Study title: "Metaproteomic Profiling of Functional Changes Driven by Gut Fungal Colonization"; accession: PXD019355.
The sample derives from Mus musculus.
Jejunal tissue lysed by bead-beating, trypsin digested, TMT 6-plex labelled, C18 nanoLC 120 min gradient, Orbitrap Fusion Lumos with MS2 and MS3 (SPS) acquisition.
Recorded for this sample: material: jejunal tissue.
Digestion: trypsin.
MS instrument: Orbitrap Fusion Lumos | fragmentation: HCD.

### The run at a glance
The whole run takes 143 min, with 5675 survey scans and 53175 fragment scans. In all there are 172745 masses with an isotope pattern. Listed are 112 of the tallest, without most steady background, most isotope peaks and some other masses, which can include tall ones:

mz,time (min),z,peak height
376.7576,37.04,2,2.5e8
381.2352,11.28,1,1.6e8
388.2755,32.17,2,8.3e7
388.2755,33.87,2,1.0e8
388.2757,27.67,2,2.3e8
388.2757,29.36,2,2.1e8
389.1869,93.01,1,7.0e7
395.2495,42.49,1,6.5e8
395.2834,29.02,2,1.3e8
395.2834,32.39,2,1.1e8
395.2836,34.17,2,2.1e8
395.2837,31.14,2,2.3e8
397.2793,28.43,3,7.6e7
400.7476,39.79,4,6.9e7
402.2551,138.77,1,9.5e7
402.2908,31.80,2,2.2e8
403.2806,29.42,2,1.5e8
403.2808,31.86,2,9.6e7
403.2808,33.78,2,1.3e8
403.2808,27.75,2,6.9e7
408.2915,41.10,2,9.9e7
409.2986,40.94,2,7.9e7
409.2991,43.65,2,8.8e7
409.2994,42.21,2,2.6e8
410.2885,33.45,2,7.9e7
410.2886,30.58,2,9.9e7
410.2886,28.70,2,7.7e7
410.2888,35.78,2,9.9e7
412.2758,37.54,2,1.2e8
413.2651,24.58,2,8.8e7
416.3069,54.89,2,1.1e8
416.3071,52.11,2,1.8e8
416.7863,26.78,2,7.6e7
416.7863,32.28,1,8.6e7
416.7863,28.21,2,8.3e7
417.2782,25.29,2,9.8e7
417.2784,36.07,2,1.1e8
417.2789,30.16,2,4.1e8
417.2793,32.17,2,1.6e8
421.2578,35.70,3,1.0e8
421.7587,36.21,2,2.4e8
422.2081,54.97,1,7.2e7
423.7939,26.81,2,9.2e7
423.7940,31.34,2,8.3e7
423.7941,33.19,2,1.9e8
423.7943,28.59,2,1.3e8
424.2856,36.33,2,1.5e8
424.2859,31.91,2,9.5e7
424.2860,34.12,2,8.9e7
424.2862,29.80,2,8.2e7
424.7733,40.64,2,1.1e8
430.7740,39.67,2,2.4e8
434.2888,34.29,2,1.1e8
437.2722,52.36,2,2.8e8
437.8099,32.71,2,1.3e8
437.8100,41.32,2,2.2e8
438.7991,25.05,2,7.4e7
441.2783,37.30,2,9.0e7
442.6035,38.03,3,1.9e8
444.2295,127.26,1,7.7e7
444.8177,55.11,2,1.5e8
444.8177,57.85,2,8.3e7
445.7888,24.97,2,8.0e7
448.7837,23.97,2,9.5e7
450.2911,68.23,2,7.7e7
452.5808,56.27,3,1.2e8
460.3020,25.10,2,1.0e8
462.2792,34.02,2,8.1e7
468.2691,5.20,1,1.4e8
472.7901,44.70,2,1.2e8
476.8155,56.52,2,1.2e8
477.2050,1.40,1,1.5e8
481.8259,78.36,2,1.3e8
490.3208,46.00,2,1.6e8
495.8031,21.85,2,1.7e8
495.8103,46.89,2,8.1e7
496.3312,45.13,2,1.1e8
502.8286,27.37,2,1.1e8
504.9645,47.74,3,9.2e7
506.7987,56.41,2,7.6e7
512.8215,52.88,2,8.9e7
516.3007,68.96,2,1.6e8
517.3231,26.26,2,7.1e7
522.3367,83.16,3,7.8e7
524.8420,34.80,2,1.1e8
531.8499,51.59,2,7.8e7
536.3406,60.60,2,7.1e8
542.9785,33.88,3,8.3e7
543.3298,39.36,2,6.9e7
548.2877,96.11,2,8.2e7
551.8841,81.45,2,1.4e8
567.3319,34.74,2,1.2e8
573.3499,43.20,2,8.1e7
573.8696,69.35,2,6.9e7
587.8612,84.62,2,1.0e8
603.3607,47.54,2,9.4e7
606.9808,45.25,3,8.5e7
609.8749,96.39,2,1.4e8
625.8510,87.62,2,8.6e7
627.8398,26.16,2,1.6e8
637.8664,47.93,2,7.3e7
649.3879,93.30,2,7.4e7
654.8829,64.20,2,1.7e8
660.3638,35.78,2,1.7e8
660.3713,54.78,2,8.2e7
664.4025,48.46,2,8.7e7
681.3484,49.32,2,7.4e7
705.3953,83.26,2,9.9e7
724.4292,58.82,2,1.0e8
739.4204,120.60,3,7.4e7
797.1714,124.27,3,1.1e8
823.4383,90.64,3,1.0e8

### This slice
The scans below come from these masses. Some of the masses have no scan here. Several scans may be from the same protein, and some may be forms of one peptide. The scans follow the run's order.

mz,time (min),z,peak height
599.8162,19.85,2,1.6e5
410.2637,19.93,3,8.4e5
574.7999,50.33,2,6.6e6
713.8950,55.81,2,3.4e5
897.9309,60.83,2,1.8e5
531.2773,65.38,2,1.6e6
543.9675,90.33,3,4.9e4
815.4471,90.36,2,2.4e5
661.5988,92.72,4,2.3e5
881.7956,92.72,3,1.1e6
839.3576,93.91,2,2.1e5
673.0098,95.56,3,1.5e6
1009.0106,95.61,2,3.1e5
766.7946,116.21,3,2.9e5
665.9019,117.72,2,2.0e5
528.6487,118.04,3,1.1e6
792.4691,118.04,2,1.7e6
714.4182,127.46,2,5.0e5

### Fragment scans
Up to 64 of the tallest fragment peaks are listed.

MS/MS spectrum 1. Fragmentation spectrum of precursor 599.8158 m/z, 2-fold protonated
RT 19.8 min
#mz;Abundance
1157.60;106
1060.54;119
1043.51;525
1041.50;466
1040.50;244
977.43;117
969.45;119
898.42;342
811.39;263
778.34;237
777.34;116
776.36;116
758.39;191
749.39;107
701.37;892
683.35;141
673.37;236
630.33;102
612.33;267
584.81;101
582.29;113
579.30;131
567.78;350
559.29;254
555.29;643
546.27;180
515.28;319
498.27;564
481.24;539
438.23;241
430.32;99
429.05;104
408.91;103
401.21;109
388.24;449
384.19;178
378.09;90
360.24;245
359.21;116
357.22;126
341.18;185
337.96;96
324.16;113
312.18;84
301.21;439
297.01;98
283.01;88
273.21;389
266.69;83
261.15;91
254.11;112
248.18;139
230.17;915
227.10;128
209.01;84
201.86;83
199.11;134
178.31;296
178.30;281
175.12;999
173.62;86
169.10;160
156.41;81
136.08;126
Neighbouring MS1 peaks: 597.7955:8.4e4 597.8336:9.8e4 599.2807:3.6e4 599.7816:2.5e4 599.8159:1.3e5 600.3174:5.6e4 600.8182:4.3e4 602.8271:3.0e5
Likeliest peptide: [+229.1629]-ASPDTPPER
Probability: 70%
Not ruled out: anything else 30%
Ion assignments: y(1) 175.12; whole tag 230.17; b(5) 701.37; y(4) 498.27; y(4)-NH3 481.24; b(2) 388.24; b(1) 301.21; a(1) 273.21; y(8) 898.42; y(7) 811.39; a(2) 360.24; a(5) 673.37; y(3)-NH3 384.19; b(5)-H2O 683.35; internal PPE 324.16; y(5)-NH3 582.29; y(3) 401.21

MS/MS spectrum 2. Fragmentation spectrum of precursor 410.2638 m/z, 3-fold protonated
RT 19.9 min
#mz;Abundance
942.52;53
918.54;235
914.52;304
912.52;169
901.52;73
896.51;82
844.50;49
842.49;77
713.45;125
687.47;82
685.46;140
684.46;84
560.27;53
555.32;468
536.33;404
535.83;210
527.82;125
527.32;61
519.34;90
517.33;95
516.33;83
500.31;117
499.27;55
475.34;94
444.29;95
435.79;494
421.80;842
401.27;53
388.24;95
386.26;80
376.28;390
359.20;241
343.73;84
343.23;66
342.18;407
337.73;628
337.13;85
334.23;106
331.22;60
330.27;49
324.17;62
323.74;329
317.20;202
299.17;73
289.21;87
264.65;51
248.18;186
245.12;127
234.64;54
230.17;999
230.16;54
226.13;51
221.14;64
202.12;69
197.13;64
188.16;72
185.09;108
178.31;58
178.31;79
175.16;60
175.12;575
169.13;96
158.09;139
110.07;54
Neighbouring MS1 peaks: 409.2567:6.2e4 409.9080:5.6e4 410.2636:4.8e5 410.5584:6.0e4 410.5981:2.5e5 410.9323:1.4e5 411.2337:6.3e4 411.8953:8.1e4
Likeliest peptide: [+229.1629]-SK[+229.1629]PVPSR
Probability: 85%
Not ruled out: anything else 15%
Ion assignments: whole tag 230.17; b(2) 2+ 337.73; y(1) 175.12; b(4) 2+ 435.79; y(5) 555.32; y(3)-NH3 342.18; y(3) 359.20; b(1) 317.20; y(1)-NH3 158.09; y(2)-NH3 245.12; a(1) 289.21; b(3) 2+ 386.26

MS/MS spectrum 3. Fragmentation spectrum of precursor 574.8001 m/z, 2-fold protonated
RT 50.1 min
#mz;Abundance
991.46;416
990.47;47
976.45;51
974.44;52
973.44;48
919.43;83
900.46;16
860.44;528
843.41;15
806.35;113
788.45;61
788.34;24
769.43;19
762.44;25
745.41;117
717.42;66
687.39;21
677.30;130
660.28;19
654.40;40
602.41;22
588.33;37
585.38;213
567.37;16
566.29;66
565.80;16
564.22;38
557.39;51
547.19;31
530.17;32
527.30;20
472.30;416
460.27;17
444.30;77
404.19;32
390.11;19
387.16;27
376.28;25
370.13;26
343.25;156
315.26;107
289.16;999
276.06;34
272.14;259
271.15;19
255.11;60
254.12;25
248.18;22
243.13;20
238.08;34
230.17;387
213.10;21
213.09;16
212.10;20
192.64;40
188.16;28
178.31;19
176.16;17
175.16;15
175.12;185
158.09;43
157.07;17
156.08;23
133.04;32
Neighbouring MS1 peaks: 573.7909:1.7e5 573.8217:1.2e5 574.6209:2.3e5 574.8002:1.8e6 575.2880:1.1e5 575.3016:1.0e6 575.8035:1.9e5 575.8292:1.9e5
Likeliest peptide: [+229.1629]-LELC[+57.0215]DNR
Probability: 99%
Ion assignments: y(2) 289.16; b(5) 860.44; b(2) 472.30; whole tag 230.17; y(2)-NH3 272.14; b(3) 585.38; y(1) 175.12; b(1) 343.25; y(5) 677.30; b(4) 745.41; y(6) 806.35; a(1) 315.26; a(2) 444.30; prec-NH3 2+ 566.29; a(4) 717.42; a(3) 557.39; y(1)-NH3 158.09; y(4) 564.22; internal C[+57.0215]D 276.06; imm C(cam) 133.04; y(3) 404.19; y(4)-NH3 547.19; y(3)-NH3 387.16; y(6)-H2O 788.34; internal EL 243.13; y(2)-H2O 271.15; y(5)-NH3 660.28; internal C[+57.0215]DN 390.11; b(3)-H2O 567.37; prec-H2O 2+ 565.80

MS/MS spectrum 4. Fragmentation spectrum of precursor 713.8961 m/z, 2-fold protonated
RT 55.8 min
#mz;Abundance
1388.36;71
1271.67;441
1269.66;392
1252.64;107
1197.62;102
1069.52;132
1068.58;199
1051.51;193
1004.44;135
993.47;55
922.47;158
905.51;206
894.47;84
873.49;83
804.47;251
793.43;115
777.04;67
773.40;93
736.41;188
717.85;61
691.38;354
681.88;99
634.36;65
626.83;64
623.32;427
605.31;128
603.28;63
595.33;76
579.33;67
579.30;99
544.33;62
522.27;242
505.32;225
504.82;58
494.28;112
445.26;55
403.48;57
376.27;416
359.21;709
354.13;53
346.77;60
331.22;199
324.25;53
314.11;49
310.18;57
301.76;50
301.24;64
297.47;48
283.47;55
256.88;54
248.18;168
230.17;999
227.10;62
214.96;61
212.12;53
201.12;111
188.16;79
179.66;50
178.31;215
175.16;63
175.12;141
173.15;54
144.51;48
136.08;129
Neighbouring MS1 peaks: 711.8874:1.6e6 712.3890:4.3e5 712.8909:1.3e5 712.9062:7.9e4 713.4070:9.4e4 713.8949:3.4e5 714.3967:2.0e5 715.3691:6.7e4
Likeliest peptide: [+229.1629]-EYTLGEEK[+229.1629]
Probability: 99%
Ion assignments: whole tag 230.17; b(1) 359.21; b(3) 623.32; y(1) 376.27; y(4) 691.38; y(5) 804.47; b(2) 522.27; y(2) 505.32; y(6) 905.51; y(7) 1068.58; a(1) 331.22; b(7) 1051.51; b(4) 736.41; b(6) 922.47; imm Y 136.08; b(3)-H2O 605.31; b(5) 793.43; a(2) 494.28; a(6) 894.47; a(3) 595.33; y(3) 634.36

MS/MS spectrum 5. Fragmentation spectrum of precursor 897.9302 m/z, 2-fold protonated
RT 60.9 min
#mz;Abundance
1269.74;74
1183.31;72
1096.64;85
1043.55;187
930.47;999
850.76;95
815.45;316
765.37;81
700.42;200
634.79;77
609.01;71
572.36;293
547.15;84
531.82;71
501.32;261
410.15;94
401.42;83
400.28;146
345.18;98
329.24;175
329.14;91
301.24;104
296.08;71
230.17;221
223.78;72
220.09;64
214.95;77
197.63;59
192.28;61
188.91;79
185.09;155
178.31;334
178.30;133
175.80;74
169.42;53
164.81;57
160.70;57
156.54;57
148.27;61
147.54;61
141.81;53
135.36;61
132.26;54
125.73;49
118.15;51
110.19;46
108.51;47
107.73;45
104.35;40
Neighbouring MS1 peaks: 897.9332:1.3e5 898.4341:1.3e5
Likeliest peptide: [+229.1629]-VATAQDDITGDGTTSN
Probability: 99%
Ion assignments: b(7) 930.47; b(6) 815.45; b(4) 572.36; b(3) 501.32; whole tag 230.17; b(5) 700.42; b(8) 1043.55; b(1) 329.24; b(2) 400.28; a(1) 301.24; y(2) 220.09

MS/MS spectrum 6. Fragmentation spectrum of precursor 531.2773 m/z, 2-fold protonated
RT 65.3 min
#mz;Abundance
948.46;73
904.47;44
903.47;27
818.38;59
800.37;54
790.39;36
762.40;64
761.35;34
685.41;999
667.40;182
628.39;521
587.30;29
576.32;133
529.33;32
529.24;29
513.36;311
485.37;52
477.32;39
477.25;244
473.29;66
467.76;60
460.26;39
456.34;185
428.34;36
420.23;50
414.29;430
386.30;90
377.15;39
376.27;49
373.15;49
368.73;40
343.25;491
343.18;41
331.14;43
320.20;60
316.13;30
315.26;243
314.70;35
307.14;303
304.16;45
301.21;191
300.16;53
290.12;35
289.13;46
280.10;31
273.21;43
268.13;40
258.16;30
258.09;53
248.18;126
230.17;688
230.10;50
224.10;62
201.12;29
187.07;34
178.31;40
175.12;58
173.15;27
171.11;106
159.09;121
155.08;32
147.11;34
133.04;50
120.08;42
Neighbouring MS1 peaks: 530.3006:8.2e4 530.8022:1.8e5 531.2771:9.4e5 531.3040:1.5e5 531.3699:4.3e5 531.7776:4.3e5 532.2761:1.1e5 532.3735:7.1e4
Likeliest peptide: [+229.1629]-ALVDGPC[+57.0215]T
Probability: 98%
Ion assignments: b(5) 685.41; whole tag 230.17; b(4) 628.39; b(2) 414.29; b(3) 513.36; b(1) 301.21; b(5)-H2O 667.40; a(2) 386.30; a(3) 485.37; imm C(cam) 133.04; a(1) 273.21; y(3) 377.15; y(7) 761.35; y(2) 280.10

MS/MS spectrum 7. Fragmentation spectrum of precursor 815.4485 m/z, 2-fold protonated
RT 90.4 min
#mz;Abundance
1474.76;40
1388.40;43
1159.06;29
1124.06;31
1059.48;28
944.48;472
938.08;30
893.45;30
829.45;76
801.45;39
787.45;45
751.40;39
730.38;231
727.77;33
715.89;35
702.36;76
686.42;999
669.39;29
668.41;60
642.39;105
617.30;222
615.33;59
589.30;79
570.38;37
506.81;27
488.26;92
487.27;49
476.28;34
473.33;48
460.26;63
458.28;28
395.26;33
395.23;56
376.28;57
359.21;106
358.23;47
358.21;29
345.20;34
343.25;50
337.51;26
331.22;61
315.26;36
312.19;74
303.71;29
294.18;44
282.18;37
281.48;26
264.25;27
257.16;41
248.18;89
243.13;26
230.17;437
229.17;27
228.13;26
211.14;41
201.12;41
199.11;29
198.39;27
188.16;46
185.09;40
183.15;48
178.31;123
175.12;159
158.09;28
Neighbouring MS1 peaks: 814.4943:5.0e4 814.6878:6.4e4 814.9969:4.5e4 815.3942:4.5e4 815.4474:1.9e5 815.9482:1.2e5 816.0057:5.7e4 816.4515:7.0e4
Likeliest peptide: [+229.1629]-EEELVDPLTTVR
Probability: 99%
Ion assignments: y(6) 686.42; b(6) 944.48; whole tag 230.17; b(4) 730.38; b(3) 617.30; y(1) 175.12; b(1) 359.21; b(2) 488.26; a(3) 589.30; b(5) 829.45; internal PLT 312.19; a(2) 460.26; a(1) 331.22; y(6)-H2O 668.41; internal PL-CO 183.15; internal PLT-H2O 294.18; y(2)-NH3 257.16; internal PL 211.14; internal TV 201.12; y(7) 801.45; y(4) 476.28; y(6)-NH3 669.39; y(3)-NH3 358.21; y(1)-NH3 158.09; internal EL 243.13

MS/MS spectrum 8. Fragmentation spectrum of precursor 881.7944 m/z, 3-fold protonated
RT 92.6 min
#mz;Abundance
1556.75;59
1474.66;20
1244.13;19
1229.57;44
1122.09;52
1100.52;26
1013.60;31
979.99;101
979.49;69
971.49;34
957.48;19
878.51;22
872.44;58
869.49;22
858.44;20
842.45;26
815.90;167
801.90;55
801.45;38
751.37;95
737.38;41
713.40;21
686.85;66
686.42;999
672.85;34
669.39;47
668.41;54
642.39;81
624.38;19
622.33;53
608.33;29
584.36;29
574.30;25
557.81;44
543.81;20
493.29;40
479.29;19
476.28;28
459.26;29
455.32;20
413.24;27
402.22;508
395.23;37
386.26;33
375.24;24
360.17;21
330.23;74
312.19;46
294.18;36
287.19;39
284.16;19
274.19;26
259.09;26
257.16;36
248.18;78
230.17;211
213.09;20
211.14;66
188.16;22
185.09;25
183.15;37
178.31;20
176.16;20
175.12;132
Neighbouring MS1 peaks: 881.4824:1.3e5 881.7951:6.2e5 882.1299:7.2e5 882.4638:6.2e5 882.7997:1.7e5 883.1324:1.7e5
Compared with scan 7, this peptide measures about 1013.48 Da heavier. Shared peaks include scan 7's y(1), y(4), y(6) and y(7).
Likeliest peptide: [+229.1629]-GDPK[+229.1629]EEEEEELVDPLTTVR
Probability: 99%
Ion assignments: y(6) 686.42; b(2) 402.22; whole tag 230.17; b(10) 2+ 815.90; y(1) 175.12; b(13) 2+ 13C 979.99; b(9) 2+ 751.37; b(13) 2+ 979.49; b(8) 2+ 686.85; internal PL 211.14; b(11) 2+ 872.44; y(6)-H2O 668.41; b(7) 2+ 622.33; y(6)-NH3 669.39; internal PLT 312.19; b(6) 2+ 557.81; b(5) 2+ 493.29; b(1) 287.19; y(7) 801.45; internal PL-CO 183.15; y(2)-NH3 257.16; internal PLT-H2O 294.18; internal PK[+229.1629]EEEE 971.49; y(9) 1013.60; internal PK[+229.1629]E 584.36; y(4)-NH3 459.26; y(4) 476.28; internal PLTT 413.24; internal EE 259.09; y(2) 274.19; internal PK[+229.1629]EEE 842.45; internal DP-CO 185.09; y(3) 375.24; internal PK[+229.1629]EE 713.40; internal PK[+229.1629] 455.32; internal DP 213.09

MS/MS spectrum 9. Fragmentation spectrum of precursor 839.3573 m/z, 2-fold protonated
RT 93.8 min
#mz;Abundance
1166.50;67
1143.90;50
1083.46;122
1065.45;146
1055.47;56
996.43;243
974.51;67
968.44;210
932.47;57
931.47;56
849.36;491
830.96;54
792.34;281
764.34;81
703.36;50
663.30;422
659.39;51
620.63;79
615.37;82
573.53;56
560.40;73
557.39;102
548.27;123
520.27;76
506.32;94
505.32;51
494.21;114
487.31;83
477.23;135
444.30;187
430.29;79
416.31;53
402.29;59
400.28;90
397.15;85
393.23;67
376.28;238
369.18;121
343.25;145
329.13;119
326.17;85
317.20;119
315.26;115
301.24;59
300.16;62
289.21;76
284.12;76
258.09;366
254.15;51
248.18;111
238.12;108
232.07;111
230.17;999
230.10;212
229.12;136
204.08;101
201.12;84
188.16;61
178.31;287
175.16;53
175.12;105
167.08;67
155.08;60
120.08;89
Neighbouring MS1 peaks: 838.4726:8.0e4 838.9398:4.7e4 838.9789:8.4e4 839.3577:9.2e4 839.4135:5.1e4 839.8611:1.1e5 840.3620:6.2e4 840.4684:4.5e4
Likeliest peptide: [+229.1629]-SC[+57.0215]ADEGFSTPC[+57.0215]AF
Probability: 99%
Ion assignments: whole tag 230.17; b(6) 849.36; b(4) 663.30; b(5) 792.34; b(7) 996.43; a(7) 968.44; b(8)-H2O 1065.45; b(2) 477.23; b(3) 548.27; b(8) 1083.46; internal PC[+57.0215]A 329.13; b(1) 317.20; y(4) 494.21; imm F 120.08; y(3) 397.15; a(5) 764.34; a(3) 520.27; a(1) 289.21; b(9)-H2O 1166.50; a(8) 1055.47

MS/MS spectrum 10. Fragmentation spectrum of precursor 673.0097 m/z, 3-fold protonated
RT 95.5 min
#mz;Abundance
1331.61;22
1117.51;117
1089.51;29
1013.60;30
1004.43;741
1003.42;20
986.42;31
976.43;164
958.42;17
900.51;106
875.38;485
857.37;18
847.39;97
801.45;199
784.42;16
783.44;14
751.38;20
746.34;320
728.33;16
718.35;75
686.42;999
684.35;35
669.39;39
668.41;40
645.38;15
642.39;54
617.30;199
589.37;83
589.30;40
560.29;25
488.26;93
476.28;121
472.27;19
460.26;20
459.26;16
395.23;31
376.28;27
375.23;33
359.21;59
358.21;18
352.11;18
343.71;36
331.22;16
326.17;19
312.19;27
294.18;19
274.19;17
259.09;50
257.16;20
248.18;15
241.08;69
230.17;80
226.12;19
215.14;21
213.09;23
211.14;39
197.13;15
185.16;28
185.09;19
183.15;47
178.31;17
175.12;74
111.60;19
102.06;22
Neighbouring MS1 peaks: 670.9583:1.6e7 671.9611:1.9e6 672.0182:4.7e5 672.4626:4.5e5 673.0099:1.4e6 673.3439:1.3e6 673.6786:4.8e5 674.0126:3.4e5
Against scan 7, this peptide measures about 387.12 Da heavier. The peaks in common include that scan's b(1), b(2), b(3), y(1), y(4), y(6) and y(7). Shifted by that mass: scan 7's b(4) to 1117.51 (b(7) here), b(6) to 1331.61 (b(9) here).
Likeliest peptide: [+229.1629]-EEEEEELVDPLTTVR
Probability: 99%
Ion assignments: y(6) 686.42; b(6) 1004.43; b(5) 875.38; b(4) 746.34; b(3) 617.30; y(7) 801.45; a(6) 976.43; y(4) 476.28; b(7) 1117.51; y(8) 900.51; a(5) 847.39; b(2) 488.26; y(5) 589.37; whole tag 230.17; a(4) 718.35; y(1) 175.12; internal EE-H2O 241.08; b(1) 359.21; internal EE 259.09; internal PL-CO 183.15; a(3) 589.30; y(6)-H2O 668.41; internal PL 211.14; y(6)-NH3 669.39; y(6) 2+ 343.71; y(3) 375.23; b(6)-H2O 986.42; y(9) 1013.60; a(7) 1089.51; internal PLT 312.19; internal DP 213.09; b(9) 1331.61; imm E 102.06; internal LT 215.14; a(2) 460.26; y(2)-NH3 257.16; internal DPL 326.17; internal PLT-H2O 294.18; internal DP-CO 185.09; b(5)-H2O 857.37; y(3)-NH3 358.21; y(2) 274.19; y(4)-NH3 459.26; b(4)-H2O 728.33; a(1) 331.22; y(7)-NH3 784.42; internal LT-H2O 197.13; y(7)-H2O 783.44

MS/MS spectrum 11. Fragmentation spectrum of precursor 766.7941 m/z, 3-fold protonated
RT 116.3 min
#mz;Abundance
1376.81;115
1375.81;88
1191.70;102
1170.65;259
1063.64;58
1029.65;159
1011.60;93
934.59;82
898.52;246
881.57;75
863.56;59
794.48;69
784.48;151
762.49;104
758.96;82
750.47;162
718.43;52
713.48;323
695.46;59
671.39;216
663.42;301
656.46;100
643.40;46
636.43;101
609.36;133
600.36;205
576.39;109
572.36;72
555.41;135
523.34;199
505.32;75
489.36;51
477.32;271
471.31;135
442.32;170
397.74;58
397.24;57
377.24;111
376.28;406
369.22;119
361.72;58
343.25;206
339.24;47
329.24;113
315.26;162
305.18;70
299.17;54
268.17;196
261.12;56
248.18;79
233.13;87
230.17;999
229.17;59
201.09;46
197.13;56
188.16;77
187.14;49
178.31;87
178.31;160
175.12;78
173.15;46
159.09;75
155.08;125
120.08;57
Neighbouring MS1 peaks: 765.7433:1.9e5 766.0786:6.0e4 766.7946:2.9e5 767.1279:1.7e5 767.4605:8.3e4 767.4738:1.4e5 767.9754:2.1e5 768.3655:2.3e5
Likeliest peptide: [+229.1629]-VLLTGPASSDVPGLVSVTK[+229.1629]
Probability: 99%
Ion assignments: whole tag 230.17; y(1) 376.28; b(5) 713.48; y(4) 663.42; y(2) 477.32; b(10) 1170.65; internal PGL 268.17; b(2) 442.32; y(8) 1029.65; b(3) 555.41; b(1) 329.24; y(3) 576.39; y(5) 762.49; b(4) 656.46; b(7) 881.57; b(5)-H2O 695.46; b(7)-H2O 863.56

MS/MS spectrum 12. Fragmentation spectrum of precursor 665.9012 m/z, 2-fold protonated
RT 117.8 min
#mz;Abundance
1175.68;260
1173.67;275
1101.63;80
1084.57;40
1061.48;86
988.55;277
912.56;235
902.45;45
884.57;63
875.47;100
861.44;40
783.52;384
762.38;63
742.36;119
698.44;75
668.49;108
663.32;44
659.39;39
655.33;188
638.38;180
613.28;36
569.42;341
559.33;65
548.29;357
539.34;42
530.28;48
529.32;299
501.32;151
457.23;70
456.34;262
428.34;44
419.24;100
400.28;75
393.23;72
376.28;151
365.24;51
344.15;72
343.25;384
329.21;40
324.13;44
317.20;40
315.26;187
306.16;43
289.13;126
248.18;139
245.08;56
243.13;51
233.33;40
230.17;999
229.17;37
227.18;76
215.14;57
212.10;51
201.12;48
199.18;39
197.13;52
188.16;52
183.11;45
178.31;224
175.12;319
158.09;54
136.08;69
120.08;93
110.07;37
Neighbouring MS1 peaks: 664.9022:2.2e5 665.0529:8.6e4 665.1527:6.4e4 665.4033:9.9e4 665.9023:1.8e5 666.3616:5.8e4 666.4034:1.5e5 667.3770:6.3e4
Likeliest peptide: [+229.1629]-ILLVDEIMR
Probability: 99%
Ion assignments: whole tag 230.17; b(5) 783.52; b(1) 343.25; y(4) 548.29; b(3) 569.42; y(1) 175.12; y(8) 988.55; b(2) 456.34; b(6) 912.56; a(1) 315.26; y(2)-NH3 289.13; b(4) 668.49; y(3) 419.24; y(7) 875.47; internal LL 227.18; internal VDE 344.15; internal LVDE 457.23; a(6) 884.57; y(6) 762.38; internal EI-CO 215.14; internal DE 245.08; y(1)-NH3 158.09; internal EI 243.13; y(4)-H2O 530.28; a(2) 428.34; y(5) 663.32; y(2) 306.16; internal LL-CO 199.18

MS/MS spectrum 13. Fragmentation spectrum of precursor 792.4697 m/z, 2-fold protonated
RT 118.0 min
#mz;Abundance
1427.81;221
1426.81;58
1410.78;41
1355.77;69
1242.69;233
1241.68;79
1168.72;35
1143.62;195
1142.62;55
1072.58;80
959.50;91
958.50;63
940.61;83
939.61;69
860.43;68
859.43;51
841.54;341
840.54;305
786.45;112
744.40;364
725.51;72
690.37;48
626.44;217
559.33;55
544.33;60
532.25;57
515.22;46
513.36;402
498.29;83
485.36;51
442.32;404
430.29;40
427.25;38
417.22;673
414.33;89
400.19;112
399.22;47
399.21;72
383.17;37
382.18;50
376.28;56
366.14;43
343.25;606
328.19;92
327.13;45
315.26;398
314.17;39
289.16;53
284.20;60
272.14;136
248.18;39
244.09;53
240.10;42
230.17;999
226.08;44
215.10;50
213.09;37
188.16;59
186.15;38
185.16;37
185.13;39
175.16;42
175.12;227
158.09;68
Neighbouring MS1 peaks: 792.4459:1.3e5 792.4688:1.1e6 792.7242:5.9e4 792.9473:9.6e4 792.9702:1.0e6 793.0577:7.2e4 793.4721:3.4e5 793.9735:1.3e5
Likeliest peptide: [+229.1629]-LVAIVDVIDQNR
Probability: 99%
Ion assignments: whole tag 230.17; y(3) 417.22; b(1) 343.25; b(2) 442.32; b(3) 513.36; a(1) 315.26; y(6) 744.40; b(6) 840.54; y(1) 175.12; b(4) 626.44; y(2)-NH3 272.14; y(3)-NH3 400.19; internal IVD 328.19; a(2) 414.33; y(11) 1241.68; y(3)-H2O 399.21; b(5) 725.51; b(7) 939.61; y(1)-NH3 158.09; y(8) 958.50; internal VAI 284.20; y(4) 532.25; y(10) 1142.62; y(2) 289.16; internal DQ 244.09; a(3) 485.36; y(7) 859.43; internal VD 215.10; internal AIVD 399.22; y(4)-NH3 515.22; internal AI 185.13; internal VDV 314.17; internal IVDV 427.25

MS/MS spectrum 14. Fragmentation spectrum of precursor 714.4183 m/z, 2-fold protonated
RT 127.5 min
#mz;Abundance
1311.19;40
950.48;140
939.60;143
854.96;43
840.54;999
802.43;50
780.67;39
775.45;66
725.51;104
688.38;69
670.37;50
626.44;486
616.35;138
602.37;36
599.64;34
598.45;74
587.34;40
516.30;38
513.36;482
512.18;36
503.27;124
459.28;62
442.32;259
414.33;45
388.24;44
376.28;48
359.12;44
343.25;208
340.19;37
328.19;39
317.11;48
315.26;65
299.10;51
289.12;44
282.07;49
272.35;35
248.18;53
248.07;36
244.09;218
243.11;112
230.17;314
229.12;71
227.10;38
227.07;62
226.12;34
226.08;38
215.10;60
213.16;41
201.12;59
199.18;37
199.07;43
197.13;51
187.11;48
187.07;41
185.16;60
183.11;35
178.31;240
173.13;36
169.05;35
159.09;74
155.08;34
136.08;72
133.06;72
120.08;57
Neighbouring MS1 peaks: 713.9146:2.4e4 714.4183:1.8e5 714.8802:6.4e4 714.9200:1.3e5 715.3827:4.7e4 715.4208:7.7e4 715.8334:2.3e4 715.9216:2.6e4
Compared with scan 13, the neutral mass is about 156.10 Da lighter. The peaks in common include that scan's b(1), b(2), b(3), b(4), b(5), b(6) and b(7). Shifted by that mass: scan 13's y(2) to 133.06 (y(1) here).
Likeliest peptide: [+229.1629]-LVAIVDVIDQN
Probability: 99%
Ion assignments: b(6) 840.54; b(4) 626.44; b(3) 513.36; whole tag 230.17; b(2) 442.32; y(2)-NH3 244.09; b(1) 343.25; b(7) 939.60; y(2)-H2O 243.11; b(5) 725.51; a(4) 598.45; y(1) 133.06; internal ID 229.12; a(1) 315.26; internal IV-CO 185.16; internal VD 215.10; internal ID-CO 201.12; internal VD-CO 187.11; a(2) 414.33; y(3)-NH3 359.12; internal IV 213.16; internal IVD 328.19

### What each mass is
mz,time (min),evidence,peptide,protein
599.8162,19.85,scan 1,[+229.1629]-ASPDTPPER (uncertain),"Gcn1, if the peptide is right"
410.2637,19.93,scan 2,[+229.1629]-SK[+229.1629]PVPSR,Fam234a
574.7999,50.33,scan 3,[+229.1629]-LELC[+57.0215]DNR,Uqcrh
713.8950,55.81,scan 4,[+229.1629]-EYTLGEEK[+229.1629],Cct6a
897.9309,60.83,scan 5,[+229.1629]-VATAQDDITGDGTTSN,Cct6a
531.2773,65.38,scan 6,[+229.1629]-ALVDGPC[+57.0215]T,Rpl14
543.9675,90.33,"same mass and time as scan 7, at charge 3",[+229.1629]-EEELVDPLTTVR,Uqcrh
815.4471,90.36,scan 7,[+229.1629]-EEELVDPLTTVR,Uqcrh
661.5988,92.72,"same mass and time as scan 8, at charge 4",[+229.1629]-GDPK[+229.1629]EEEEEELVDPLTTVR,Uqcrh
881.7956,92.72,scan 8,[+229.1629]-GDPK[+229.1629]EEEEEELVDPLTTVR,Uqcrh
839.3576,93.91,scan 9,[+229.1629]-SC[+57.0215]ADEGFSTPC[+57.0215]AF,Fam234a
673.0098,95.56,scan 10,[+229.1629]-EEEEEELVDPLTTVR,Uqcrh
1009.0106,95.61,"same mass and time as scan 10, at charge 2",[+229.1629]-EEEEEELVDPLTTVR,Uqcrh
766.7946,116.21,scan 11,[+229.1629]-VLLTGPASSDVPGLVSVTK[+229.1629],Fam234a
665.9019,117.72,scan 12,[+229.1629]-ILLVDEIMR,Cct6a (or a close relative)
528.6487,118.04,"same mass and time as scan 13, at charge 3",[+229.1629]-LVAIVDVIDQNR,Rpl14
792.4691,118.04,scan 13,[+229.1629]-LVAIVDVIDQNR,Rpl14
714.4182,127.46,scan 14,[+229.1629]-LVAIVDVIDQN,Rpl14

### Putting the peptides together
- Scans 2, 9 and 11: 3 peptides of Protein FAM234A (Fam234a, Q8C0Z1). These scans cover residues 37-43, 124-136 and 498-516 of its 555 residues.
- Scans 3, 7, 8 and 10: 4 peptides of Cytochrome b-c1 complex subunit 6, mitochondrial (Uqcrh, P99028). These scans cover residues 14-32 and 48-54 of its 89 residues.
- Scans 4, 5 and 12: 3 peptides of T-complex protein 1 subunit zeta (Cct6a, P80317). These scans cover residues 80-95, 352-359 and 515-523 of its 531 residues. 1 of the peptides could also come from a close relative.
- Scans 6, 13 and 14: 3 peptides of Large ribosomal subunit protein eL14 (Rpl14, Q9CR57). These scans cover residues 24-43 of its 217 residues.